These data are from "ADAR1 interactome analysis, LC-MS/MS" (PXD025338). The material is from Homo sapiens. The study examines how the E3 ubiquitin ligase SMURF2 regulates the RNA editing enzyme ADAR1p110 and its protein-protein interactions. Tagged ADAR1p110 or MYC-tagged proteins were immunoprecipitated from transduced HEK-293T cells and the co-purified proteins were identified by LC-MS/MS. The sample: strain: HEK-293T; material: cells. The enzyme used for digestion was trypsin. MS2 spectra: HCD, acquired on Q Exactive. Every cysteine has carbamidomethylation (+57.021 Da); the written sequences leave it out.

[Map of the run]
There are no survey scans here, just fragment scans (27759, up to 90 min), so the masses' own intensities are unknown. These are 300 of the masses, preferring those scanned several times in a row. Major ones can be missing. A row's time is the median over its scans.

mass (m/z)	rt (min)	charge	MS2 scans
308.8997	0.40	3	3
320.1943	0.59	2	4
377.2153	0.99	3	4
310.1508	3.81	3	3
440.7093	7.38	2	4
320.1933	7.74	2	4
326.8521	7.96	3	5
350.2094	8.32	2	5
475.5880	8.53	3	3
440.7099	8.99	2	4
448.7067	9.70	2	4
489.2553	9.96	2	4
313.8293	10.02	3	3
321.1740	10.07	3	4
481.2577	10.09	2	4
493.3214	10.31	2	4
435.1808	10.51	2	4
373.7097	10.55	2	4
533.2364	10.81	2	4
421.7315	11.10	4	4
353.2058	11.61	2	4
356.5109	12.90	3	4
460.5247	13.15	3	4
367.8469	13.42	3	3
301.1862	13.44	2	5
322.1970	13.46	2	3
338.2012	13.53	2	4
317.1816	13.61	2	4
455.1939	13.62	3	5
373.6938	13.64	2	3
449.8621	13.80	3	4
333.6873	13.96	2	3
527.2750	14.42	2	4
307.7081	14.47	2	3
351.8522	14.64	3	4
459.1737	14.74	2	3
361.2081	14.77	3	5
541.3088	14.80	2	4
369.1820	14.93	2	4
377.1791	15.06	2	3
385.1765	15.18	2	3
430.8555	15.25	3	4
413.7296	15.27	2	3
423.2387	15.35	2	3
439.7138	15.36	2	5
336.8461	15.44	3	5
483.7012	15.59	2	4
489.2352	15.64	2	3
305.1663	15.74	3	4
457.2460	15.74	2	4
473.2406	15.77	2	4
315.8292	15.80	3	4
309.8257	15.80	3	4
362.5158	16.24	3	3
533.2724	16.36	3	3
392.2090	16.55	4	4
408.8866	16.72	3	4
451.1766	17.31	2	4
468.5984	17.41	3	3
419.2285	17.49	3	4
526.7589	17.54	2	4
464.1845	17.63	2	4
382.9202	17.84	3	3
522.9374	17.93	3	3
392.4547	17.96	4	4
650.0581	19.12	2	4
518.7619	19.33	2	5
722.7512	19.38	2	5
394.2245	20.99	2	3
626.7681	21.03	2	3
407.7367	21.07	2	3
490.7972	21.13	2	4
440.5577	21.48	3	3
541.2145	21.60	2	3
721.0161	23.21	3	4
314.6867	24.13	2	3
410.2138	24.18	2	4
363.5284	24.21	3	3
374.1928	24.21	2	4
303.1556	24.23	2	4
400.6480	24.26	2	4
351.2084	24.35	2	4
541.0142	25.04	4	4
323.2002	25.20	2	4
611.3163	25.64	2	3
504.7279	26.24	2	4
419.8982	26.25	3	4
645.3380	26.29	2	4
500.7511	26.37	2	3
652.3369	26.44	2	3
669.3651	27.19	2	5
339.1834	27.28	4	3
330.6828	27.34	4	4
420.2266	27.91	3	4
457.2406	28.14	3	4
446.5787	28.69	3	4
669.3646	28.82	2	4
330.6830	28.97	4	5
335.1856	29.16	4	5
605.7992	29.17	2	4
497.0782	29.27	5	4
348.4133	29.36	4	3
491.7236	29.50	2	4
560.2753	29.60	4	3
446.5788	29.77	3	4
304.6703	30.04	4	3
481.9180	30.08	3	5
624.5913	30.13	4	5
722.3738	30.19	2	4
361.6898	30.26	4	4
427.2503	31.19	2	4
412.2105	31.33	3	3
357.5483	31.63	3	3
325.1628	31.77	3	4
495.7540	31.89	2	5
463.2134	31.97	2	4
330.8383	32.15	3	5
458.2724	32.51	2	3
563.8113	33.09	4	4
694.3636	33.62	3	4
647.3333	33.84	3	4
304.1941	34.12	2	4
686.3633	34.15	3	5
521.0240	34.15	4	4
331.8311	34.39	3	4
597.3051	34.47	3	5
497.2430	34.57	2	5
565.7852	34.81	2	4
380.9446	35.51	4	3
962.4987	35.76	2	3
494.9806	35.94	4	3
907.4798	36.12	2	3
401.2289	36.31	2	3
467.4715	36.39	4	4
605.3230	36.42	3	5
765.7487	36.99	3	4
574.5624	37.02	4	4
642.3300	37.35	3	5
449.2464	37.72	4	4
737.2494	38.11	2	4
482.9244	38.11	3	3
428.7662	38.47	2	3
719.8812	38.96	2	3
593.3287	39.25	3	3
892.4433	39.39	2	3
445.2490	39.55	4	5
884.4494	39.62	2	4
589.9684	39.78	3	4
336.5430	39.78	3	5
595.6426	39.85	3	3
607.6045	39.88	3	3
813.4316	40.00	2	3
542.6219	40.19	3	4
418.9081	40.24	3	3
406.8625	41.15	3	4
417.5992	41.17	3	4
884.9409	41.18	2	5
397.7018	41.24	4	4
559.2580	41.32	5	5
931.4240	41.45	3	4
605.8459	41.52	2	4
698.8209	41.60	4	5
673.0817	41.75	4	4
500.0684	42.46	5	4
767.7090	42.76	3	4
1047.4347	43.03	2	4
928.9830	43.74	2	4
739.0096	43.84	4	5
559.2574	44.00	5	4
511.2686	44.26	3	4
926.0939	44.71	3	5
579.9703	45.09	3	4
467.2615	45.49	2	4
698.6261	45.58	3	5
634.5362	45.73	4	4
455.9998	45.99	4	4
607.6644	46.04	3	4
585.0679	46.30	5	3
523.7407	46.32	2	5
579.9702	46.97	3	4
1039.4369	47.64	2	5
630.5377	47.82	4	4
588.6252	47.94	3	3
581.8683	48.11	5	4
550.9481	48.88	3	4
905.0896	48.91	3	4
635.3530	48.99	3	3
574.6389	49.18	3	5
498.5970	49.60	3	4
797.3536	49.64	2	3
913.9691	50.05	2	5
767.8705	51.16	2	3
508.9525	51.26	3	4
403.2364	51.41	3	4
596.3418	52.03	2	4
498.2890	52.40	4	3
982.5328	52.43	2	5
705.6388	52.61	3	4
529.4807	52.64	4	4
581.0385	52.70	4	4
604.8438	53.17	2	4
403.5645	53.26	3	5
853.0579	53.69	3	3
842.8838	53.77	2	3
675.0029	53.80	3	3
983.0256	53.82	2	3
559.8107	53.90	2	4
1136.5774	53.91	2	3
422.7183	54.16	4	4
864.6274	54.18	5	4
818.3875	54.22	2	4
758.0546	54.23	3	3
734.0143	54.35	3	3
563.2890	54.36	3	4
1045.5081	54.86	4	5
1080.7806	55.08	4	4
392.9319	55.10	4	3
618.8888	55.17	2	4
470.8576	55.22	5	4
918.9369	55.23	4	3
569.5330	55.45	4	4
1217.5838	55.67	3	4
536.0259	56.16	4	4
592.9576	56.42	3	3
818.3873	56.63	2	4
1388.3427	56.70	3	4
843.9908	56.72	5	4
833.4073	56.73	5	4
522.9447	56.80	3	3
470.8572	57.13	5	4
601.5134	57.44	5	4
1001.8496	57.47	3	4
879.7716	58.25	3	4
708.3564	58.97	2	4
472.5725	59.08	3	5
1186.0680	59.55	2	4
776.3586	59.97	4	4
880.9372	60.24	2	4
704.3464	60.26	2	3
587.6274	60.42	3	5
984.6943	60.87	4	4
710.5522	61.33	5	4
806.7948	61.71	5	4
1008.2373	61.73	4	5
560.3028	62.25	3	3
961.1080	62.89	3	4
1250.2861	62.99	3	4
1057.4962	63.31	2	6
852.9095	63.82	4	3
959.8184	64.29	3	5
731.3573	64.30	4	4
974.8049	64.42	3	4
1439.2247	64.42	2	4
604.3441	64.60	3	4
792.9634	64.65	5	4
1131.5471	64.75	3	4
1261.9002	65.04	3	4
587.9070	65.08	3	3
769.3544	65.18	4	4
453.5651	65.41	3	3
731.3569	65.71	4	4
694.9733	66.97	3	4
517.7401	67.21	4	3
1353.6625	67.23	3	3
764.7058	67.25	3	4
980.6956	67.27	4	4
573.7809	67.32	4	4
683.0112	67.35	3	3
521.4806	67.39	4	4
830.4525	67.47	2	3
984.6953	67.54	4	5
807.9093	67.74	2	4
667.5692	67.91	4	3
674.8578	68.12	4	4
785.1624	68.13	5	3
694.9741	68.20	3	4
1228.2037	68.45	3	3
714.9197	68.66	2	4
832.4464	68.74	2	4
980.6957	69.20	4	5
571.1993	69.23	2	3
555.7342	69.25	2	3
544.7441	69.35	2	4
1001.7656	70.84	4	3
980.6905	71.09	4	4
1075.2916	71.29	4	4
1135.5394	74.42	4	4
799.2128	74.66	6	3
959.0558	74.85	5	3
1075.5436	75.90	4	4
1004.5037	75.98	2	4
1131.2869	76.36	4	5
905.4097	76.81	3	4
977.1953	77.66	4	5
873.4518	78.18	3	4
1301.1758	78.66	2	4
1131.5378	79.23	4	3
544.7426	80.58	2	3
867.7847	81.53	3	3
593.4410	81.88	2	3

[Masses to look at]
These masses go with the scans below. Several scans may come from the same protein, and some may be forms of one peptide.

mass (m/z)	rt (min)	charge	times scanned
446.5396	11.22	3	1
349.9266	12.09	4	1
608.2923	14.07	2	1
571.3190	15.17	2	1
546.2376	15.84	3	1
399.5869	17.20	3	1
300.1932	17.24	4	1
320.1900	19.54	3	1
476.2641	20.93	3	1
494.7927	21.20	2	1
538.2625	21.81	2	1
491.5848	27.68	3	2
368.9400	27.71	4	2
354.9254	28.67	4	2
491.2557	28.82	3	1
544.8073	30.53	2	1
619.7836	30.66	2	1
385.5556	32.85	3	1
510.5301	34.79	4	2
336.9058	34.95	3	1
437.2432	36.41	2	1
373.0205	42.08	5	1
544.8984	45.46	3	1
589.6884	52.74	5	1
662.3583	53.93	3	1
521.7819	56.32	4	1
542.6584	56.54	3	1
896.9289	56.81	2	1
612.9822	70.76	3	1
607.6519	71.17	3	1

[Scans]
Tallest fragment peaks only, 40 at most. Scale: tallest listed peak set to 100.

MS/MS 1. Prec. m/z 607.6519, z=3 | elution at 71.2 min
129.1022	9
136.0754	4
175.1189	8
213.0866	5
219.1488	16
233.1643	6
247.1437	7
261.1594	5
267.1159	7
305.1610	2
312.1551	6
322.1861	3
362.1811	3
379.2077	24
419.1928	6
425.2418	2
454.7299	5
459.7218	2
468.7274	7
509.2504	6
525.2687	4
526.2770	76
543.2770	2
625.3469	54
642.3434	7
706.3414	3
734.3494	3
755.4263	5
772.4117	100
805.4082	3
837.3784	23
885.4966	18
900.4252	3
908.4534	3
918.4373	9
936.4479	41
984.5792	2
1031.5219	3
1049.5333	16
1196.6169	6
Possible identities: {"MYKTTPDVIFVFGFR": "99%"}
Protein: Small ribosomal subunit protein eS24 (RPS24, P62847)
Annotation:
ion	m/z
y1	175.12
y2	322.19
y3	379.21
y4	526.28
y5	625.35
y6	772.41
y7	885.50
b7	837.38
b7^2	419.19
b8	936.45
b8^2	468.73
b9	1049.53
b9^2	525.27
y2-17	305.16
y3-17	362.18
y4-17	509.25
b8-18	918.44
b8-18^2	459.72
b9-18	1031.52
a2	267.12
a8	908.45
PD internal	213.09
FV-28 internal	219.15
IF-28 internal	233.16
FV internal	247.14
IF internal	261.16
PDV internal	312.16
PDVI internal	425.24
imm Y	136.08

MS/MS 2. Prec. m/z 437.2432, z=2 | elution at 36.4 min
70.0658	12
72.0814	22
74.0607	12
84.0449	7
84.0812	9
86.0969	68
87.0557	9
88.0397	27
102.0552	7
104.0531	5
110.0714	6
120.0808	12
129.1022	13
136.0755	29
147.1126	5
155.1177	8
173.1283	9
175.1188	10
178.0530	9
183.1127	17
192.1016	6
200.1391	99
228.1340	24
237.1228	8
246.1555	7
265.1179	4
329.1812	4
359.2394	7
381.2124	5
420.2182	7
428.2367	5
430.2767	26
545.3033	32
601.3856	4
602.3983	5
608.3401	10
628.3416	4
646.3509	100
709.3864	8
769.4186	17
Possible identities: {"NLTDAIAR": "99%"}
Protein: Enhancer of mRNA-decapping protein 4 (EDC4, Q6P2E9)
Annotation:
ion	m/z
y1	175.12
y2	246.16
y3	359.24
y4	430.28
y5	545.30
y6	646.35
b2	228.13
b3	329.18
a1	87.06
a2	200.14
parent-18^2	428.24
imm T	74.06
imm L/I	86.10
imm D	88.04

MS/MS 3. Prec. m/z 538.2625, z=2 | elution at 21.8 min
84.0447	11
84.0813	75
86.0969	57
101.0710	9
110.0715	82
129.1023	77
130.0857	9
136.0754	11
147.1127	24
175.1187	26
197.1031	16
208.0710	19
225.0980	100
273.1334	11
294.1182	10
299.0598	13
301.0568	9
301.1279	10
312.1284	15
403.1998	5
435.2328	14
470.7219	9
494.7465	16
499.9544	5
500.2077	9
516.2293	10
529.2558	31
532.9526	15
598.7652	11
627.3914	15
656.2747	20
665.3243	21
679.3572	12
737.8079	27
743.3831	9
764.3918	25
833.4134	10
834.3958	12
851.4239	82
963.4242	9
Possible identities: {"SHSVTEPYR": "99%"}
Protein: Zinc finger and BTB domain-containing protein 11 (ZBTB11, O95625)
Annotation:
ion	m/z
y1	175.12
y3	435.23
y5	665.32
y6	764.39
y7	851.42
y8^2	494.75
b2	225.10
b3	312.13
y7-18	833.41
y7-17	834.40
b3-18	294.12
a2	197.10
parent-18^2	529.26
imm E-18	84.04
imm H	110.07
imm Y	136.08

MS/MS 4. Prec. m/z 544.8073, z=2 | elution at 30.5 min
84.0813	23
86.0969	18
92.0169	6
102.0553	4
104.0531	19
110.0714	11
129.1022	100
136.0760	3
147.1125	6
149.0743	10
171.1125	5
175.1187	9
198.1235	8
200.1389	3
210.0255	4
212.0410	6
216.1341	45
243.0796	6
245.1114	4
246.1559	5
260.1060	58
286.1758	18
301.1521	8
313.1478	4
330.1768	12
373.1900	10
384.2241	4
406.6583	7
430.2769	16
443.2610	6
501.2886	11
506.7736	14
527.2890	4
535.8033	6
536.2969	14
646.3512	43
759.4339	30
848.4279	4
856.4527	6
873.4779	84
Compared with scan 2, this peptide measures about 215.13 Da heavier. Recurring here: that scan's y1, y2, y4 and y6. Moved by the same mass: scan 2's b2 to 443.26 (b4 here).
Possible identities: {"SKNLTDAIAR": "99%"}
Protein: Enhancer of mRNA-decapping protein 4 (EDC4, Q6P2E9)
Annotation:
ion	m/z
y1	175.12
y2	246.16
y4	430.28
y6	646.35
y7	759.43
y8	873.48
y9^2	501.29
b2	216.13
b3	330.18
b4	443.26
y8-17	856.45
b2-18	198.12
b3-17	313.15
parent-18^2	535.80
parent-17^2	536.30
imm K-17	84.08
imm L/I	86.10

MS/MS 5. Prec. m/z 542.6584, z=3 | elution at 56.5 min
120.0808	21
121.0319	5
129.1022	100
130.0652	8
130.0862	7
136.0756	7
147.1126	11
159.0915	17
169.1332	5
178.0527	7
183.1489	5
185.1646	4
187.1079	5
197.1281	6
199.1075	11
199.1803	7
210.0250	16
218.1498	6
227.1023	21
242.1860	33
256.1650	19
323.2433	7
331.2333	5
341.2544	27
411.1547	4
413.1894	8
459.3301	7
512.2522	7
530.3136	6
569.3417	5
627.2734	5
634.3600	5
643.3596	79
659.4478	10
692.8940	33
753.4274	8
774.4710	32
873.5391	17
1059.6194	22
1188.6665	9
Possible identities: {"LKVPEWVDTVKLAK": "99%"}
Protein: Small ribosomal subunit protein eS19 (RPS19, P39019)
Annotation:
ion	m/z
y1	147.11
y2	218.15
y3	331.23
y4	459.33
y6	659.45
y7	774.47
y8	873.54
y9	1059.62
y9^2	530.31
y10	1188.67
y11^2	643.36
y12^2	692.89
b2	242.19
b3	341.25
b6	753.43
y1-18	129.10
y1-17	130.09
y11-18^2	634.36
b3-18	323.24
VP-28 internal	169.13
VP internal	197.13
PE-28 internal	199.11
PE internal	227.10
VPEW internal	512.25
PEWVD internal	627.27
imm W	159.09

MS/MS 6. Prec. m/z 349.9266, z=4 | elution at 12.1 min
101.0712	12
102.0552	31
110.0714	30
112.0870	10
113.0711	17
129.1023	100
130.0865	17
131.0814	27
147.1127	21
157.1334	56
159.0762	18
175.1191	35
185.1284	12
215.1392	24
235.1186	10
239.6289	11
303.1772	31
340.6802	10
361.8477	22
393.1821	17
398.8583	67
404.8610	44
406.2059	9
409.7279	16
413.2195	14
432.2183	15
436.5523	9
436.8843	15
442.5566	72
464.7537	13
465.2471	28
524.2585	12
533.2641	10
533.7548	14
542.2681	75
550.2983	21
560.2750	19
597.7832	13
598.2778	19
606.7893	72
Possible identities: {"ALETRHEQEQR": "90%"}
Protein: Enhancer of mRNA-decapping protein 4 (EDC4, Q6P2E9)
Annotation:
ion	m/z
y1	175.12
y2	303.18
y3	432.22
y4	560.28
y8^2	542.27
y8^3	361.85
y9^2	606.79
y9^3	404.86
y10^3	442.56
b2	185.13
y8-18^2	533.26
y8-17^2	533.75
y9-18^2	597.78
y9-17^2	598.28
a2	157.13
ETRH internal	524.26
imm Q	101.07
imm E	102.06
imm H	110.07
imm R-17	112.09

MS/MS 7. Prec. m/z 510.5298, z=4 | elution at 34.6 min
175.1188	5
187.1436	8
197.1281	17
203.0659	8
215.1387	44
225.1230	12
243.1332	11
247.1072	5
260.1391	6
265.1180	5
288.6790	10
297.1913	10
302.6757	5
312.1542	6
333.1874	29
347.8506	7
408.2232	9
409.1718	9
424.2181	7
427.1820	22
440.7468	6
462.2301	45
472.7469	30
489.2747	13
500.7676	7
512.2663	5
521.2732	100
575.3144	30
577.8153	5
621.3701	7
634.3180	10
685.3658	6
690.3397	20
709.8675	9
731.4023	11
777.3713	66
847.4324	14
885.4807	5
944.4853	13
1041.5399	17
Possible identities: {"PKAPQVYTIPPPKEQM[Oxidation]AK": "90%"}
Annotation:
ion	m/z
y7	847.43
y7^2	424.22
y8	944.49
y8^2	472.75
y9	1041.54
y9^2	521.27
y9^3	347.85
y10^2	577.82
y12^2	709.87
b3	297.19
b6	621.37
b8	885.48
y8-64^2	440.75
y9-64^2	489.27
y9-18^2	512.27
b6-17^2	302.68

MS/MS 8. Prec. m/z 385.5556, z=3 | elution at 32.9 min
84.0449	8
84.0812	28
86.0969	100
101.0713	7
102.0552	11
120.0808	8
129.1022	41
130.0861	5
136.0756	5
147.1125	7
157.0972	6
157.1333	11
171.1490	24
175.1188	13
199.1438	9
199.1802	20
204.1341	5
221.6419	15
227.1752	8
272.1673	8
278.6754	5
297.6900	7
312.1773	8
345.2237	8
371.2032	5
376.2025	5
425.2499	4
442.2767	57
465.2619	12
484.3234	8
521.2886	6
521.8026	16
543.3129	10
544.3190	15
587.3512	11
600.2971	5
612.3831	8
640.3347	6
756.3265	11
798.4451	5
Possible identities: {"IDKNLEPGLR": "99%"}
Protein: 28S rRNA (uridine-N(3))-methyltransferase (SPOUT1, Q5T280)
Annotation:
ion	m/z
y1	175.12
y3	345.22
y4	442.28
y4^2	221.64
y7	798.45
y9^2	521.29
y4-17	425.25
imm E-18	84.04
imm K-17	84.08
imm L/I	86.10
imm E	102.06

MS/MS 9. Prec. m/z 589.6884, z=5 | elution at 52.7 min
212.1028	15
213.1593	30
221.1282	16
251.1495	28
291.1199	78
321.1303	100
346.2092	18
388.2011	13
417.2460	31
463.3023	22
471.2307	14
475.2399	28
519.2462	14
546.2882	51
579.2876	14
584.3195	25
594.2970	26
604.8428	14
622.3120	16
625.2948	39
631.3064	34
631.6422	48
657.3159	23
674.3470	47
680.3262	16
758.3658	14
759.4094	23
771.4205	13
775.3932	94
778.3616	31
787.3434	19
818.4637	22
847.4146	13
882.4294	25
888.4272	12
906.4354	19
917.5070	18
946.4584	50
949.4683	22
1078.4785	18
Possible identities: {"IVLHPDTEHSKGCAFAQFMTQEAAQK": "90%"}
Protein: RNA-binding protein 28 (RBM28, Q9NW13)
Annotation:
ion	m/z
y3	346.21
y4	417.25
y5	546.29
y6	674.35
y7	775.39
y7^2	388.20
y8	906.44
b2	213.16
b4	463.30
b16^2	882.43
b17^2	946.46
b17^3	631.31
b18^3	680.33
y6-17	657.32
y7-17	758.37
y8-18	888.43
LH internal	251.15
b17^3 M+1	631.64

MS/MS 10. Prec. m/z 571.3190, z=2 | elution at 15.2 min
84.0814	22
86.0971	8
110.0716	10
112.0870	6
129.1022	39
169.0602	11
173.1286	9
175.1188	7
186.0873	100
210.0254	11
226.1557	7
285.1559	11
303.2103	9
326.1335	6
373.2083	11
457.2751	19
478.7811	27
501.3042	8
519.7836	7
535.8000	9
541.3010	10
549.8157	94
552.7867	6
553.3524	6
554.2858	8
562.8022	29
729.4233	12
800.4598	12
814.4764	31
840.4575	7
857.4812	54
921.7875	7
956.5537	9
Possible identities: {"ANVGAGK[Carbamyl]KPKE": "85%"}
Protein: Small ribosomal subunit protein eS24 (RPS24, P62847)
Annotation:
ion	m/z
y3	373.21
y4	501.30
y6	729.42
y7	800.46
y8	857.48
y9	956.55
y9^2	478.78
y10^2	535.80
b2	186.09
b3	285.16
y8-17	840.46
b2-17	169.06
parent-17^2	562.80
KP internal	226.16
imm K-17	84.08

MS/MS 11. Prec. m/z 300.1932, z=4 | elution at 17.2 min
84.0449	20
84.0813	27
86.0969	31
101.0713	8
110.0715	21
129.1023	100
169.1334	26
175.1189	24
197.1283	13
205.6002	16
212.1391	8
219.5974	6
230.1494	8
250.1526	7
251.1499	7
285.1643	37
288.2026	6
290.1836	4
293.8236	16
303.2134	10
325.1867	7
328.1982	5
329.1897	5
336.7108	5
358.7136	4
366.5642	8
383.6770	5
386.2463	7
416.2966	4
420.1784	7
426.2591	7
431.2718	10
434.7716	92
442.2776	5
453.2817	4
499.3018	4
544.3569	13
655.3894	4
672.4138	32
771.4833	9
Possible identities: {"VTKPVQIQKR at M+1": "99%"}
Protein: RNA-binding protein 28 (RBM28, Q9NW13)
Annotation:
ion	m/z
y1	175.12
y2	303.21
y3	431.27
y4	544.36
y5	672.41
y5^2	336.71
y6	771.48
y6^2	386.25
y7^2	434.77
y7^3	290.18
y9^3	366.56
y5-17	655.39
y5-17^2	328.20
y7-17^2	426.26
PV-28 internal	169.13
PV internal	197.13
TK-18 internal	212.14
TK internal	230.15
PVQ internal	325.19
KPVQ internal	453.28
imm Q-17	84.04
imm K-17	84.08
imm L/I	86.10
imm Q	101.07

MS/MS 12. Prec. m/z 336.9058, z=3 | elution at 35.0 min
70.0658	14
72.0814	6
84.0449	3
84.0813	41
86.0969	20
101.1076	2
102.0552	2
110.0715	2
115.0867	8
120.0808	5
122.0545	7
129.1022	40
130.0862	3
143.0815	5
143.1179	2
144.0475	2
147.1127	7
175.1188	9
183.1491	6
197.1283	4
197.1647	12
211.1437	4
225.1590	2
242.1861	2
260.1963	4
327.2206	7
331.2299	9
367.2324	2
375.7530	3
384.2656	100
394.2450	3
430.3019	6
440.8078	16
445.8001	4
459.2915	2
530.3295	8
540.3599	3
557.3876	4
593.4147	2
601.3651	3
Possible identities: {"KIPIIIRR": "98%"}
Protein: DNA-directed RNA polymerases I, II, and III subunit RPABC2 (POLR2F, P61218)
Annotation:
ion	m/z
y1	175.12
y4	557.39
y6^2	384.27
y7^2	440.81
b2	242.19
y4-17	540.36
y6-17^2	375.75
b2-17	225.16
a1	101.11
parent-17^3	331.23
IP-28 internal	183.15
IP internal	211.14
PIIIR internal	593.41
imm P	70.07
imm K-17	84.08
imm L/I	86.10

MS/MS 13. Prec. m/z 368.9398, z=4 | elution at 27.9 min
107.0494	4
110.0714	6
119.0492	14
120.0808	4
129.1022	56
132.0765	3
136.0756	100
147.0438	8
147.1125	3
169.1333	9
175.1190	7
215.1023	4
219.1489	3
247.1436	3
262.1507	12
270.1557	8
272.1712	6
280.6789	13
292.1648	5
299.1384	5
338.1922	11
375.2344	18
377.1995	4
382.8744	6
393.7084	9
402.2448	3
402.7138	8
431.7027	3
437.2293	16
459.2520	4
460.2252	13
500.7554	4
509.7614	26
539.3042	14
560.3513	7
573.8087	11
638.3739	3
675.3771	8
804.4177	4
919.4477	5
Possible identities: {"YYKVDEN[Deamidated]GKISR": "99%"}
Protein: Ubiquitin-ribosomal protein eS31 fusion protein (RPS27A, P62979)
Annotation:
ion	m/z
y1	175.12
y2	262.15
y3	375.23
y5	560.35
y5^2	280.68
y6	675.38
y6^2	338.19
y7	804.42
y7^2	402.71
y8	919.45
y8^2	460.23
y9^2	509.76
y10^2	573.81
y10^3	382.87
y11^3	437.23
y7-18^2	393.71
y9-18^2	500.76
a2	299.14
VD internal	215.10
YK internal	292.16
imm Y	136.08

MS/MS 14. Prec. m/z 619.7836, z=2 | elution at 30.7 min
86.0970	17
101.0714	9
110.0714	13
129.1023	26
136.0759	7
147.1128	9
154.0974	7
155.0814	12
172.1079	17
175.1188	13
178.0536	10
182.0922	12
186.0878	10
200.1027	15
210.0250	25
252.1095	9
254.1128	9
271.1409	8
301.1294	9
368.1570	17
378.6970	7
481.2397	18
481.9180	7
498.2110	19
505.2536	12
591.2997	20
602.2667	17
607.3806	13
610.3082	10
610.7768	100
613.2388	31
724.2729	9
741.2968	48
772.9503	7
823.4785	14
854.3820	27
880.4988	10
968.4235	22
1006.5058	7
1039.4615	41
Possible identities: {"QAANLQDCYR": "99%"}
Protein: DNA mismatch repair protein Msh2 (MSH2, P43246)
Annotation:
ion	m/z
y1	175.12
y3	498.21
y4	613.24
y5	741.30
y6	854.38
y7	968.42
y8	1039.46
b2	200.10
b3	271.14
y5-17	724.27
b2-18	182.09
b3-17	254.11
b4-17	368.16
b5-17	481.24
a1	101.07
a2	172.11
parent-18^2	610.78
AN internal	186.09
imm L/I	86.10
imm Y	136.08

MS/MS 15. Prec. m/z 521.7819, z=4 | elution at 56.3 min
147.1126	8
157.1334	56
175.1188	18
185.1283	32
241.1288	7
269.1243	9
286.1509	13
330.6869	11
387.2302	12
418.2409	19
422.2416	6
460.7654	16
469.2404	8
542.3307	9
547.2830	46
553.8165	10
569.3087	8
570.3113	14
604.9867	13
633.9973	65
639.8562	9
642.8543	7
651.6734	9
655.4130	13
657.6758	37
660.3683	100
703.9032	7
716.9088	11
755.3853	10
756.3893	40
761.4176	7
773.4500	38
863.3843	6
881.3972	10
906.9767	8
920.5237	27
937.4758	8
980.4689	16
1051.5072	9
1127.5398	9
Possible identities: {"LASGSFDKTASVFLLEKDR": "99%"}
Protein: THO complex subunit 3 (THOC3, Q96J01)
Annotation:
ion	m/z
y1	175.12
y3	418.24
y4	547.28
y5	660.37
y5^2	330.69
y6	773.45
y6^2	387.23
y7	920.52
y7^2	460.77
y9^2	553.82
y11^2	639.86
y12^2	703.90
y13^2	761.42
y16^2	906.98
y16^3	604.99
y17^3	634.00
y18^3	657.68
b2	185.13
a2	157.13

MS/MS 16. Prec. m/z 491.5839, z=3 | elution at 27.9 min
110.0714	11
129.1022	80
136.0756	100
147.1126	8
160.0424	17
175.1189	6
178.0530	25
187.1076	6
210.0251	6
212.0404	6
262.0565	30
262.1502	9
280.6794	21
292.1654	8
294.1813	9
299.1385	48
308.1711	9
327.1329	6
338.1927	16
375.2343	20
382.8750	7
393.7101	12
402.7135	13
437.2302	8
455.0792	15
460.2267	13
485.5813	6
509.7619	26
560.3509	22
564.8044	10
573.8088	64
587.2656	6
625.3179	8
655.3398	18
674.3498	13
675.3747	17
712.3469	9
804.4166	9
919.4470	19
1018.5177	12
The same neutral mass as scan 13, in a different charge state and at about the same time. Shared peaks include scan 13's y7, y7^2, y8, y8^2, y9^2, y10^2, y10^3 and y11^3.
Possible identities: {"YYKVDEN[Deamidated]GKISR": "99%"}
Protein: Ubiquitin-ribosomal protein eS31 fusion protein (RPS27A, P62979)
Annotation:
ion	m/z
y1	175.12
y2	262.15
y3	375.23
y5	560.35
y5^2	280.68
y6	675.37
y6^2	338.19
y7	804.42
y7^2	402.71
y8	919.45
y8^2	460.23
y9	1018.52
y9^2	509.76
y10^2	573.81
y10^3	382.88
y11^2	655.34
y11^3	437.23
b2	327.13
y7-18^2	393.71
y10-18^2	564.80
a2	299.14
parent-18^3	485.58
YK internal	292.17
imm Y	136.08

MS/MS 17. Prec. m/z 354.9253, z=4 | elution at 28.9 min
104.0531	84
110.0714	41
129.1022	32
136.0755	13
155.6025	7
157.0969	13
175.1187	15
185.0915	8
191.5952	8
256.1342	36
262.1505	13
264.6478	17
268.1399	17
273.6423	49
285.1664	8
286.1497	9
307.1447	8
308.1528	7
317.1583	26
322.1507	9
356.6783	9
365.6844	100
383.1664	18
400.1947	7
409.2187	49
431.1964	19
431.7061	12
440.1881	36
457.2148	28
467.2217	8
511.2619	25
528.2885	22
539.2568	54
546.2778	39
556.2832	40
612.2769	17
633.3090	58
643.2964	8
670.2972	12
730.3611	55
Possible identities: {"QRN[Deamidated]GVMPSHFSR": "99%"}
Protein: Small ribosomal subunit protein eS19 (RPS19, P39019)
Annotation:
ion	m/z
y1	175.12
y2	262.15
y3	409.22
y4	546.28
y4^2	273.64
y5	633.31
y5^2	317.16
y6	730.36
y6^2	365.68
b2	285.17
b3	400.19
b4	457.21
b5	556.28
y5-18^2	308.15
y6-18^2	356.68
b2-17	268.14
b3-17	383.17
b3-18^2	191.60
b4-17	440.19
b5-17	539.26
b6-17	670.30
a5	528.29
GV-28 internal	129.10
GV internal	157.10
PS internal	185.09
PSH internal	322.15
imm M	104.05
imm H	110.07

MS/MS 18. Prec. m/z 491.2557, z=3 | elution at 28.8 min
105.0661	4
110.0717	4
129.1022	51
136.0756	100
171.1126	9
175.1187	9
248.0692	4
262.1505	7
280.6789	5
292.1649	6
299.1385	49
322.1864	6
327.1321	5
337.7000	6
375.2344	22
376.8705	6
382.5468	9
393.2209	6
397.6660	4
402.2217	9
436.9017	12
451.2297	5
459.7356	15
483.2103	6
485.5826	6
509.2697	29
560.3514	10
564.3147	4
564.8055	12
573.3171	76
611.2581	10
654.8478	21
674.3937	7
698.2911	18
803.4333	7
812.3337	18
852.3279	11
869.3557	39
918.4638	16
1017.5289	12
Against scan 16, this peptide measures about 0.98 Da lighter. Shared peaks include that scan's b2, y1, y2, y3, y5 and y5^2. Moved by the same mass, divided by the ion's charge: scan 16's y6 to 674.39, y6^2 to 337.70, y7 to 803.43, y7^2 to 402.22, y8 to 918.46.
Possible identities: {"YYKVDENGKISR": "99%"}
Protein: Ubiquitin-ribosomal protein eS31 fusion protein (RPS27A, P62979)
Annotation:
ion	m/z
y1	175.12
y2	262.15
y3	375.23
y5	560.35
y5^2	280.68
y6	674.39
y6^2	337.70
y7	803.43
y7^2	402.22
y8	918.46
y8^2	459.74
y9	1017.53
y9^2	509.27
y10^2	573.32
y10^3	382.55
y11^2	654.85
y11^3	436.90
b2	327.13
y10-18^2	564.31
y10-17^2	564.81
a2	299.14
parent-17^3	485.58
YK internal	292.16
imm Y	136.08
Apparently also in the isolation window: LGNSCEFR, 2+, precursor 491.72. Ions: b2 171.11, y2 322.19, y3 451.23, y4 611.26, y5 698.29, y6 812.33, y7 869.36

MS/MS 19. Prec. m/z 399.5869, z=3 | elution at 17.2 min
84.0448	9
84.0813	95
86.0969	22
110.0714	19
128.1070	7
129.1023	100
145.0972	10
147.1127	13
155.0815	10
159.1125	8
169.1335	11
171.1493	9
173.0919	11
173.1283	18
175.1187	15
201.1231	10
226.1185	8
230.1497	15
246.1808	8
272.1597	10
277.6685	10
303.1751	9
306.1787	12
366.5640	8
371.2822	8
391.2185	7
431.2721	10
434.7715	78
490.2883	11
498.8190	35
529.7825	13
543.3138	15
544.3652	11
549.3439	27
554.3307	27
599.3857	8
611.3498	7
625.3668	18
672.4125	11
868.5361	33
Possible identities: {"VTKPVQIQKR": "99%"}
Protein: RNA-binding protein 28 (RBM28, Q9NW13)
Annotation:
ion	m/z
y1	175.12
y3	431.27
y5	672.41
y7	868.54
y7^2	434.77
y8^2	498.82
y9^2	549.34
y9^3	366.56
b2	201.12
a2	173.13
imm Q-17	84.04
imm K-17	84.08
imm L/I	86.10

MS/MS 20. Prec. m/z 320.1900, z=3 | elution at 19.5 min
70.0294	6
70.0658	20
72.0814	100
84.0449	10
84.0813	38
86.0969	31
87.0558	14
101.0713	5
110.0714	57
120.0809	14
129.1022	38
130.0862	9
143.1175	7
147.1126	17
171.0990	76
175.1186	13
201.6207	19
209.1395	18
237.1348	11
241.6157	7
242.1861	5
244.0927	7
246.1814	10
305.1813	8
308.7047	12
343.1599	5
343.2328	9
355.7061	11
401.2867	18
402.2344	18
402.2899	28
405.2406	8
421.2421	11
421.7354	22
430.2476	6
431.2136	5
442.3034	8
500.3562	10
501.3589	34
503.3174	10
Possible identities: {"VQDIKEVK": "98%"}
Protein: Probable ribosome biogenesis protein RLP24 (RSL24D1, Q9UHA3)
Annotation:
ion	m/z
y1	147.11
y2	246.18
y4	503.32
y5^2	308.70
y7^2	430.25
b3	343.16
y1-18	129.10
y1-17	130.09
y7-18^2	421.24
y7-17^2	421.74
imm V	72.08
imm E-18	84.04
imm K-17	84.08
imm L/I	86.10
imm Q	101.07

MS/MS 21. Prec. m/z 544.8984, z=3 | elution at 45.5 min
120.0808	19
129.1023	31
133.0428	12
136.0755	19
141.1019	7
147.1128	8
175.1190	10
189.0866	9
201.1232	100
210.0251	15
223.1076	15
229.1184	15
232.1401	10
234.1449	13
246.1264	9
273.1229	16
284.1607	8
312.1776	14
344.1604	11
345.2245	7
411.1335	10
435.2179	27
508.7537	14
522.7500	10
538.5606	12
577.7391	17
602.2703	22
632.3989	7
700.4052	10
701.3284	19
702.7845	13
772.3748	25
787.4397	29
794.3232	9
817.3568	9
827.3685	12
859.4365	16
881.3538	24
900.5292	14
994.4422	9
Possible identities: {"DLSYCLSGM[Oxidation]YDHR": "99%"}
Protein: Heterogeneous nuclear ribonucleoprotein F (HNRNPF, P52597)
Annotation:
ion	m/z
y1	175.12
y2	312.18
y6	794.32
y7	881.35
y8	994.44
y9^2	577.74
y11^2	702.78
b2	229.12
y7-64	817.36
a2	201.12
SYC internal	411.13
imm C(cam)	133.04
imm Y	136.08
Apparently also in the isolation window: STLSNQLLGR, 2+, precursor 544.81. Ions: b2 189.09, y2 232.14, y3 345.22, y6 700.41, y7 787.44, y8 900.53

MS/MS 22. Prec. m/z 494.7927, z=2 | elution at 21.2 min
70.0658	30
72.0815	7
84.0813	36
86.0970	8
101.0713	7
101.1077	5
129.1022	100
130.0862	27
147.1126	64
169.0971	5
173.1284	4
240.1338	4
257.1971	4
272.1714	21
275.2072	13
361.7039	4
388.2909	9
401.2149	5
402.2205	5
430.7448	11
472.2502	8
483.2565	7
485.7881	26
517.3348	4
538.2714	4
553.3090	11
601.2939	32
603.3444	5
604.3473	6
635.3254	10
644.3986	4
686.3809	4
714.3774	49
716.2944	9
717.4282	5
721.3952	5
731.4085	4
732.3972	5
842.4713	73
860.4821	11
Possible identities: {"SIRDEIKK": "99%"}
Protein: Enhancer of mRNA-decapping protein 4 (EDC4, Q6P2E9)
Annotation:
ion	m/z
y1	147.11
y2	275.21
y3	388.29
y4	517.33
b4	472.25
b5	601.29
b6	714.38
b7	842.47
y1-18	129.10
y1-17	130.09
y2-18	257.20
a2	173.13
a6	686.38
parent-18^2	485.79
imm K-17	84.08
imm L/I	86.10
imm K	101.11

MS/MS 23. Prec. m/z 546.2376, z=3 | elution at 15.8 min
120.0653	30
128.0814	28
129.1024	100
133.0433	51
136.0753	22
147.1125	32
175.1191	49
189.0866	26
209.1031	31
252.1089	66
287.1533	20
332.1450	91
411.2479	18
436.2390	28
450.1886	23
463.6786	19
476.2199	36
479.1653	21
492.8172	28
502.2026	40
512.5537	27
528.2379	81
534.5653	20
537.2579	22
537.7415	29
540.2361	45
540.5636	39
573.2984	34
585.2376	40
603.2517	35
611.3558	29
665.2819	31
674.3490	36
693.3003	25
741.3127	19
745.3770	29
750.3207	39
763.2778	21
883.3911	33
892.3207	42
Possible identities: {"HNSYTCEATHKTST": "99%"}
Annotation:
ion	m/z
y1	120.07
y4	436.24
y5	573.30
y5^2	287.15
y6	674.35
y7	745.38
y12^2	693.30
y13^2	750.32
b2	252.11
b4	502.20
b5	603.25
b6	763.28
b7	892.32
b11^2	665.28
y2-18	189.09
y13-18^2	741.31
b5-18	585.24
parent-18^3	540.24
parent-17^3	540.56
imm C(cam)	133.04
imm Y	136.08

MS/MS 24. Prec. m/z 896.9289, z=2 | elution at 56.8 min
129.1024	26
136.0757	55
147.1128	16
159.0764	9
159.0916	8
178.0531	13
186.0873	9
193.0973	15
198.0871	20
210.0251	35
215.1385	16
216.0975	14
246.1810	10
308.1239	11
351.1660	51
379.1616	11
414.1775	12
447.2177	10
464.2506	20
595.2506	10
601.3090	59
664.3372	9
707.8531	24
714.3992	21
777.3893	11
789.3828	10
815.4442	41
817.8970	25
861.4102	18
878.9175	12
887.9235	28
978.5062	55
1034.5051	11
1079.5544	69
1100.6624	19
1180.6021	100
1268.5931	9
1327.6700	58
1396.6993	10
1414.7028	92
Possible identities: no confident match

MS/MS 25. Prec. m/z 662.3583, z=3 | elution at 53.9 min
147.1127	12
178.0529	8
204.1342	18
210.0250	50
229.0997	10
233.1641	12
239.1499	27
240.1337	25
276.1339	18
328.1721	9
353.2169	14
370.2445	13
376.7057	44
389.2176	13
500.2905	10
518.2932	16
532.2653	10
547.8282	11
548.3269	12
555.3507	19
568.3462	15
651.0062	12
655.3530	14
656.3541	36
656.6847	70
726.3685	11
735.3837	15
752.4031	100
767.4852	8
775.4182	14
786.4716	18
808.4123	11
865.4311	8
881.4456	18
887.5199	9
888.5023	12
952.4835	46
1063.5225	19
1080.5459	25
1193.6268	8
Possible identities: {"QKLFQFLQAEPHNSLGK": "99%"}
Protein: Enhancer of mRNA-decapping protein 4 (EDC4, Q6P2E9)
Annotation:
ion	m/z
y1	147.11
y2	204.13
y5	518.29
y6	655.35
y7	752.40
y7^2	376.71
y8	881.45
y9	952.48
y10	1080.55
y11	1193.63
y14^2	808.41
b3	370.24
y7-17	735.38
y10-17	1063.52
y10-17^2	532.27
y13-17^2	726.37
b2-18	239.15
b2-17	240.13
b3-17	353.22
b4-17	500.29
b6-17	775.42
b7-18	887.52
b7-17	888.50
parent-18^3	656.35
parent-17^3	656.68
FQ internal	276.13
LFQ internal	389.22

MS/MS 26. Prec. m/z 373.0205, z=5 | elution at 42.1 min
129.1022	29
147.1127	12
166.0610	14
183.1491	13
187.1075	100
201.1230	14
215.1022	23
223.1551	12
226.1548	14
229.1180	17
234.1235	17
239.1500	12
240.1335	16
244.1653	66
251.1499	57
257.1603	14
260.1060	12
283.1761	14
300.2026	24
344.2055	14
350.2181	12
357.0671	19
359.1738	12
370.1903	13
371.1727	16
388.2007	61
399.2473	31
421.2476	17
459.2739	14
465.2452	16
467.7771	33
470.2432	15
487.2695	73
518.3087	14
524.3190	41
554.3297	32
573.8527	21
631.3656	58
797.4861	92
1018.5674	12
Possible identities: {"KQMVIDVLHPGKATVPK": "99%"}
Protein: Small ribosomal subunit protein eS24 (RPS24, P62847)
Annotation:
ion	m/z
y1	147.11
y2	244.17
y8	797.49
y8^2	399.25
y9^2	467.78
y10^2	524.32
y11^2	573.85
y12^2	631.37
y12^3	421.25
b2	257.16
b3	388.20
b4	487.27
y1-18	129.10
y2-18	226.15
b2-18	239.15
b2-17	240.13
b3-18	370.19
b3-17	371.17
b4-17	470.24
a4	459.27
DV-28 internal	187.11
TV internal	201.12
DV internal	215.10
LH-28 internal	223.16
ID internal	229.12
LH internal	251.15
QM internal	260.11
PGK internal	283.18
VLH internal	350.22
QMV internal	359.17
DVLH internal	465.25
PGKATV internal	554.33

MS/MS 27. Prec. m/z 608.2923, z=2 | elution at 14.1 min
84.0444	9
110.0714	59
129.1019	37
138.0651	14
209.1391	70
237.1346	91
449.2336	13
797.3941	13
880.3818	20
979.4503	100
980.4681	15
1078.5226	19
Possible identities: {"HVVCAAETGSGK": "90%"}
Protein: Probable ATP-dependent RNA helicase DDX28 (DDX28, Q9NUL7)
Annotation:
ion	m/z
y5	449.23
y9	880.38
y10	979.45
y11	1078.52
b2	237.13
y1-18	129.10
a2	209.14
imm E-18	84.04
imm H	110.07

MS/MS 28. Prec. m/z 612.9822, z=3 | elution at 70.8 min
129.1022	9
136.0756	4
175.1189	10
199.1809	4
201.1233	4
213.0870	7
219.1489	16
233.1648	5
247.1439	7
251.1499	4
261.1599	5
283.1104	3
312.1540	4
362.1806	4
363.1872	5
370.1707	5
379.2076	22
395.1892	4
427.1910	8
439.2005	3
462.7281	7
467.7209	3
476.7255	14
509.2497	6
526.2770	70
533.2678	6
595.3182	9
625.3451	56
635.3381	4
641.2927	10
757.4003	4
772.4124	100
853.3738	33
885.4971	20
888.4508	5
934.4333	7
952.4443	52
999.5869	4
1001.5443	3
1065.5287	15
Against scan 1, the neutral mass is about 15.99 Da heavier. The peaks in common include that scan's y1, y3, y4, y5, y6 and y7. Moved by the same mass, divided by the ion's charge: scan 1's b7 to 853.37, b7^2 to 427.19, b8 to 952.44, b8^2 to 476.73, b9 to 1065.53.
Possible identities: {"M[Oxidation]YKTTPDVIFVFGFR": "99%"}
Protein: Small ribosomal subunit protein eS24 (RPS24, P62847)
Annotation:
ion	m/z
y1	175.12
y3	379.21
y4	526.28
y5	625.35
y6	772.41
y7	885.50
b3	439.20
b5	641.29
b7	853.37
b7^2	427.19
b8	952.44
b8^2	476.73
b9	1065.53
b9^2	533.27
y3-17	362.18
y4-17	509.25
b8-64	888.45
b8-18	934.43
b8-18^2	467.72
a2	283.11
PD internal	213.09
FV-28 internal	219.15
IF-28 internal	233.16
FV internal	247.14
IF internal	261.16
PDV internal	312.15
imm Y	136.08

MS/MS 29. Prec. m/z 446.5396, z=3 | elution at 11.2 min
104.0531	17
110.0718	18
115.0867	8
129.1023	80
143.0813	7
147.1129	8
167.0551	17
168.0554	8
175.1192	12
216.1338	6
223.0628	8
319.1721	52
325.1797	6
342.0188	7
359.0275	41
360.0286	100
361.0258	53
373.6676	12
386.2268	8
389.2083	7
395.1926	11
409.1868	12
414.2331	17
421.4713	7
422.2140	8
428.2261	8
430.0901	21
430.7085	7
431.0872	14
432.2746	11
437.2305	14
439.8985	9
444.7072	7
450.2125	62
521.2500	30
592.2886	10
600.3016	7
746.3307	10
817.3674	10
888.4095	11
Possible identities: {"SKKDDGDAAMGSR": "90%"}
Protein: Enhancer of mRNA-decapping protein 4 (EDC4, Q6P2E9)
Annotation:
ion	m/z
y1	175.12
y3	319.17
y4	450.21
y5	521.25
y6	592.29
b2	216.13
b7	746.33
b7^2	373.67
b8	817.37
b8^2	409.19
b9	888.41
b9^2	444.71
imm M	104.05

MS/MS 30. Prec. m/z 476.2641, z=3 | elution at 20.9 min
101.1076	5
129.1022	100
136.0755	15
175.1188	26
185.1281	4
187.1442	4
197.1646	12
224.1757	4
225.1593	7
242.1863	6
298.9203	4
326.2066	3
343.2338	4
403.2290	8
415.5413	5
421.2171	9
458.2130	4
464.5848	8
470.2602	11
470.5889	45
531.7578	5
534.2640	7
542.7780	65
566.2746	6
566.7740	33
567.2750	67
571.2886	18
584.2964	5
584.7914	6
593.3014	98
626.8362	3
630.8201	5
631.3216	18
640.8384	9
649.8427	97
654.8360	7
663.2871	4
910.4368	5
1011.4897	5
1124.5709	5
Possible identities: {"KLTPQGQRDLDR": "90%"}
Protein: Small ribosomal subunit protein eS19 (RPS19, P39019)
Annotation:
ion	m/z
y1	175.12
y3	403.23
y9^2	542.78
y10^2	593.30
y11^2	649.84
b2	242.19
b3	343.23
b11^2	626.84
y7-18^2	421.22
y9-17^2	534.26
y10-18^2	584.30
y10-17^2	584.79
y11-18^2	640.84
b2-18	224.18
b2-17	225.16
b3-17	326.21
a1	101.11
parent-18^3	470.26
parent-17^3	470.59

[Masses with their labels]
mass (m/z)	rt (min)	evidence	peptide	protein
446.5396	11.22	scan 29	SKKDDGDAAMGSR	EDC4
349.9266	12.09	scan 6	ALETRHEQEQR	EDC4
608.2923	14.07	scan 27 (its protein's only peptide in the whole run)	HVVCAAETGSGK	DDX28 (rests on one peptide)
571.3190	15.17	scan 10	ANVGAGK[Carbamyl]KPKE	RPS24
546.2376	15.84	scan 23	HNSYTCEATHKTST	-
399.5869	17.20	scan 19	VTKPVQIQKR	RBM28
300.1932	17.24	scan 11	VTKPVQIQKR at M+1	RBM28
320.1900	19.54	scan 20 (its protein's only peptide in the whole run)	VQDIKEVK	RSL24D1 (rests on one peptide)
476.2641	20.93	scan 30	KLTPQGQRDLDR	RPS19
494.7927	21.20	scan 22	SIRDEIKK	EDC4
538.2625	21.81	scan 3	SHSVTEPYR	ZBTB11
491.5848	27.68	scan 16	YYKVDEN[Deamidated]GKISR	RPS27A
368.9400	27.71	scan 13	YYKVDEN[Deamidated]GKISR	RPS27A
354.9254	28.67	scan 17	QRN[Deamidated]GVMPSHFSR	RPS19
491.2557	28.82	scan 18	YYKVDENGKISR	RPS27A
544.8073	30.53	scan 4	SKNLTDAIAR	EDC4
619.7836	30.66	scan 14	QAANLQDCYR	MSH2
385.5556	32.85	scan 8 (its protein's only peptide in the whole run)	IDKNLEPGLR	SPOUT1 (rests on one peptide)
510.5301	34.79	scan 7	PKAPQVYTIPPPKEQM[Oxidation]AK	-
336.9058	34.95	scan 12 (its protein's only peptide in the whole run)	KIPIIIRR	POLR2F (rests on one peptide)
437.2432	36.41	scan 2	NLTDAIAR	EDC4
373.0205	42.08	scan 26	KQMVIDVLHPGKATVPK	RPS24
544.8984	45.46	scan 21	DLSYCLSGM[Oxidation]YDHR	HNRNPF
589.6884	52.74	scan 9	IVLHPDTEHSKGCAFAQFMTQEAAQK	RBM28
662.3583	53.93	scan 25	QKLFQFLQAEPHNSLGK	EDC4
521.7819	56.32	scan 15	LASGSFDKTASVFLLEKDR	THOC3
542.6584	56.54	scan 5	LKVPEWVDTVKLAK	RPS19
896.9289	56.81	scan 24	unknown	-
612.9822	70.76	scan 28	M[Oxidation]YKTTPDVIFVFGFR	RPS24
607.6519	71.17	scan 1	MYKTTPDVIFVFGFR	RPS24

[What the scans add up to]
- Scans 1, 10, 26 and 28: 3 peptides of Small ribosomal subunit protein eS24 (RPS24, P62847). These scans cover residues 21-37, 47-61 and 123-133 of its 133 residues.
- Scans 2, 4, 6, 22, 25 and 29: 6 peptides of Enhancer of mRNA-decapping protein 4 (EDC4, Q6P2E9). These scans cover residues 925-937, 993-1003, 1042-1049, 1091-1100 and 1367-1383 of its 1401 residues.
- Scans 5, 17 and 30: 3 peptides of Small ribosomal subunit protein eS19 (RPS19, P39019). These scans cover residues 28-41, 83-94 and 122-133 of its 145 residues.
- Scans 9, 11 and 19: 2 peptides of RNA-binding protein 28 (RBM28, Q9NW13). These scans cover residues 261-270 and 366-391 of its 759 residues.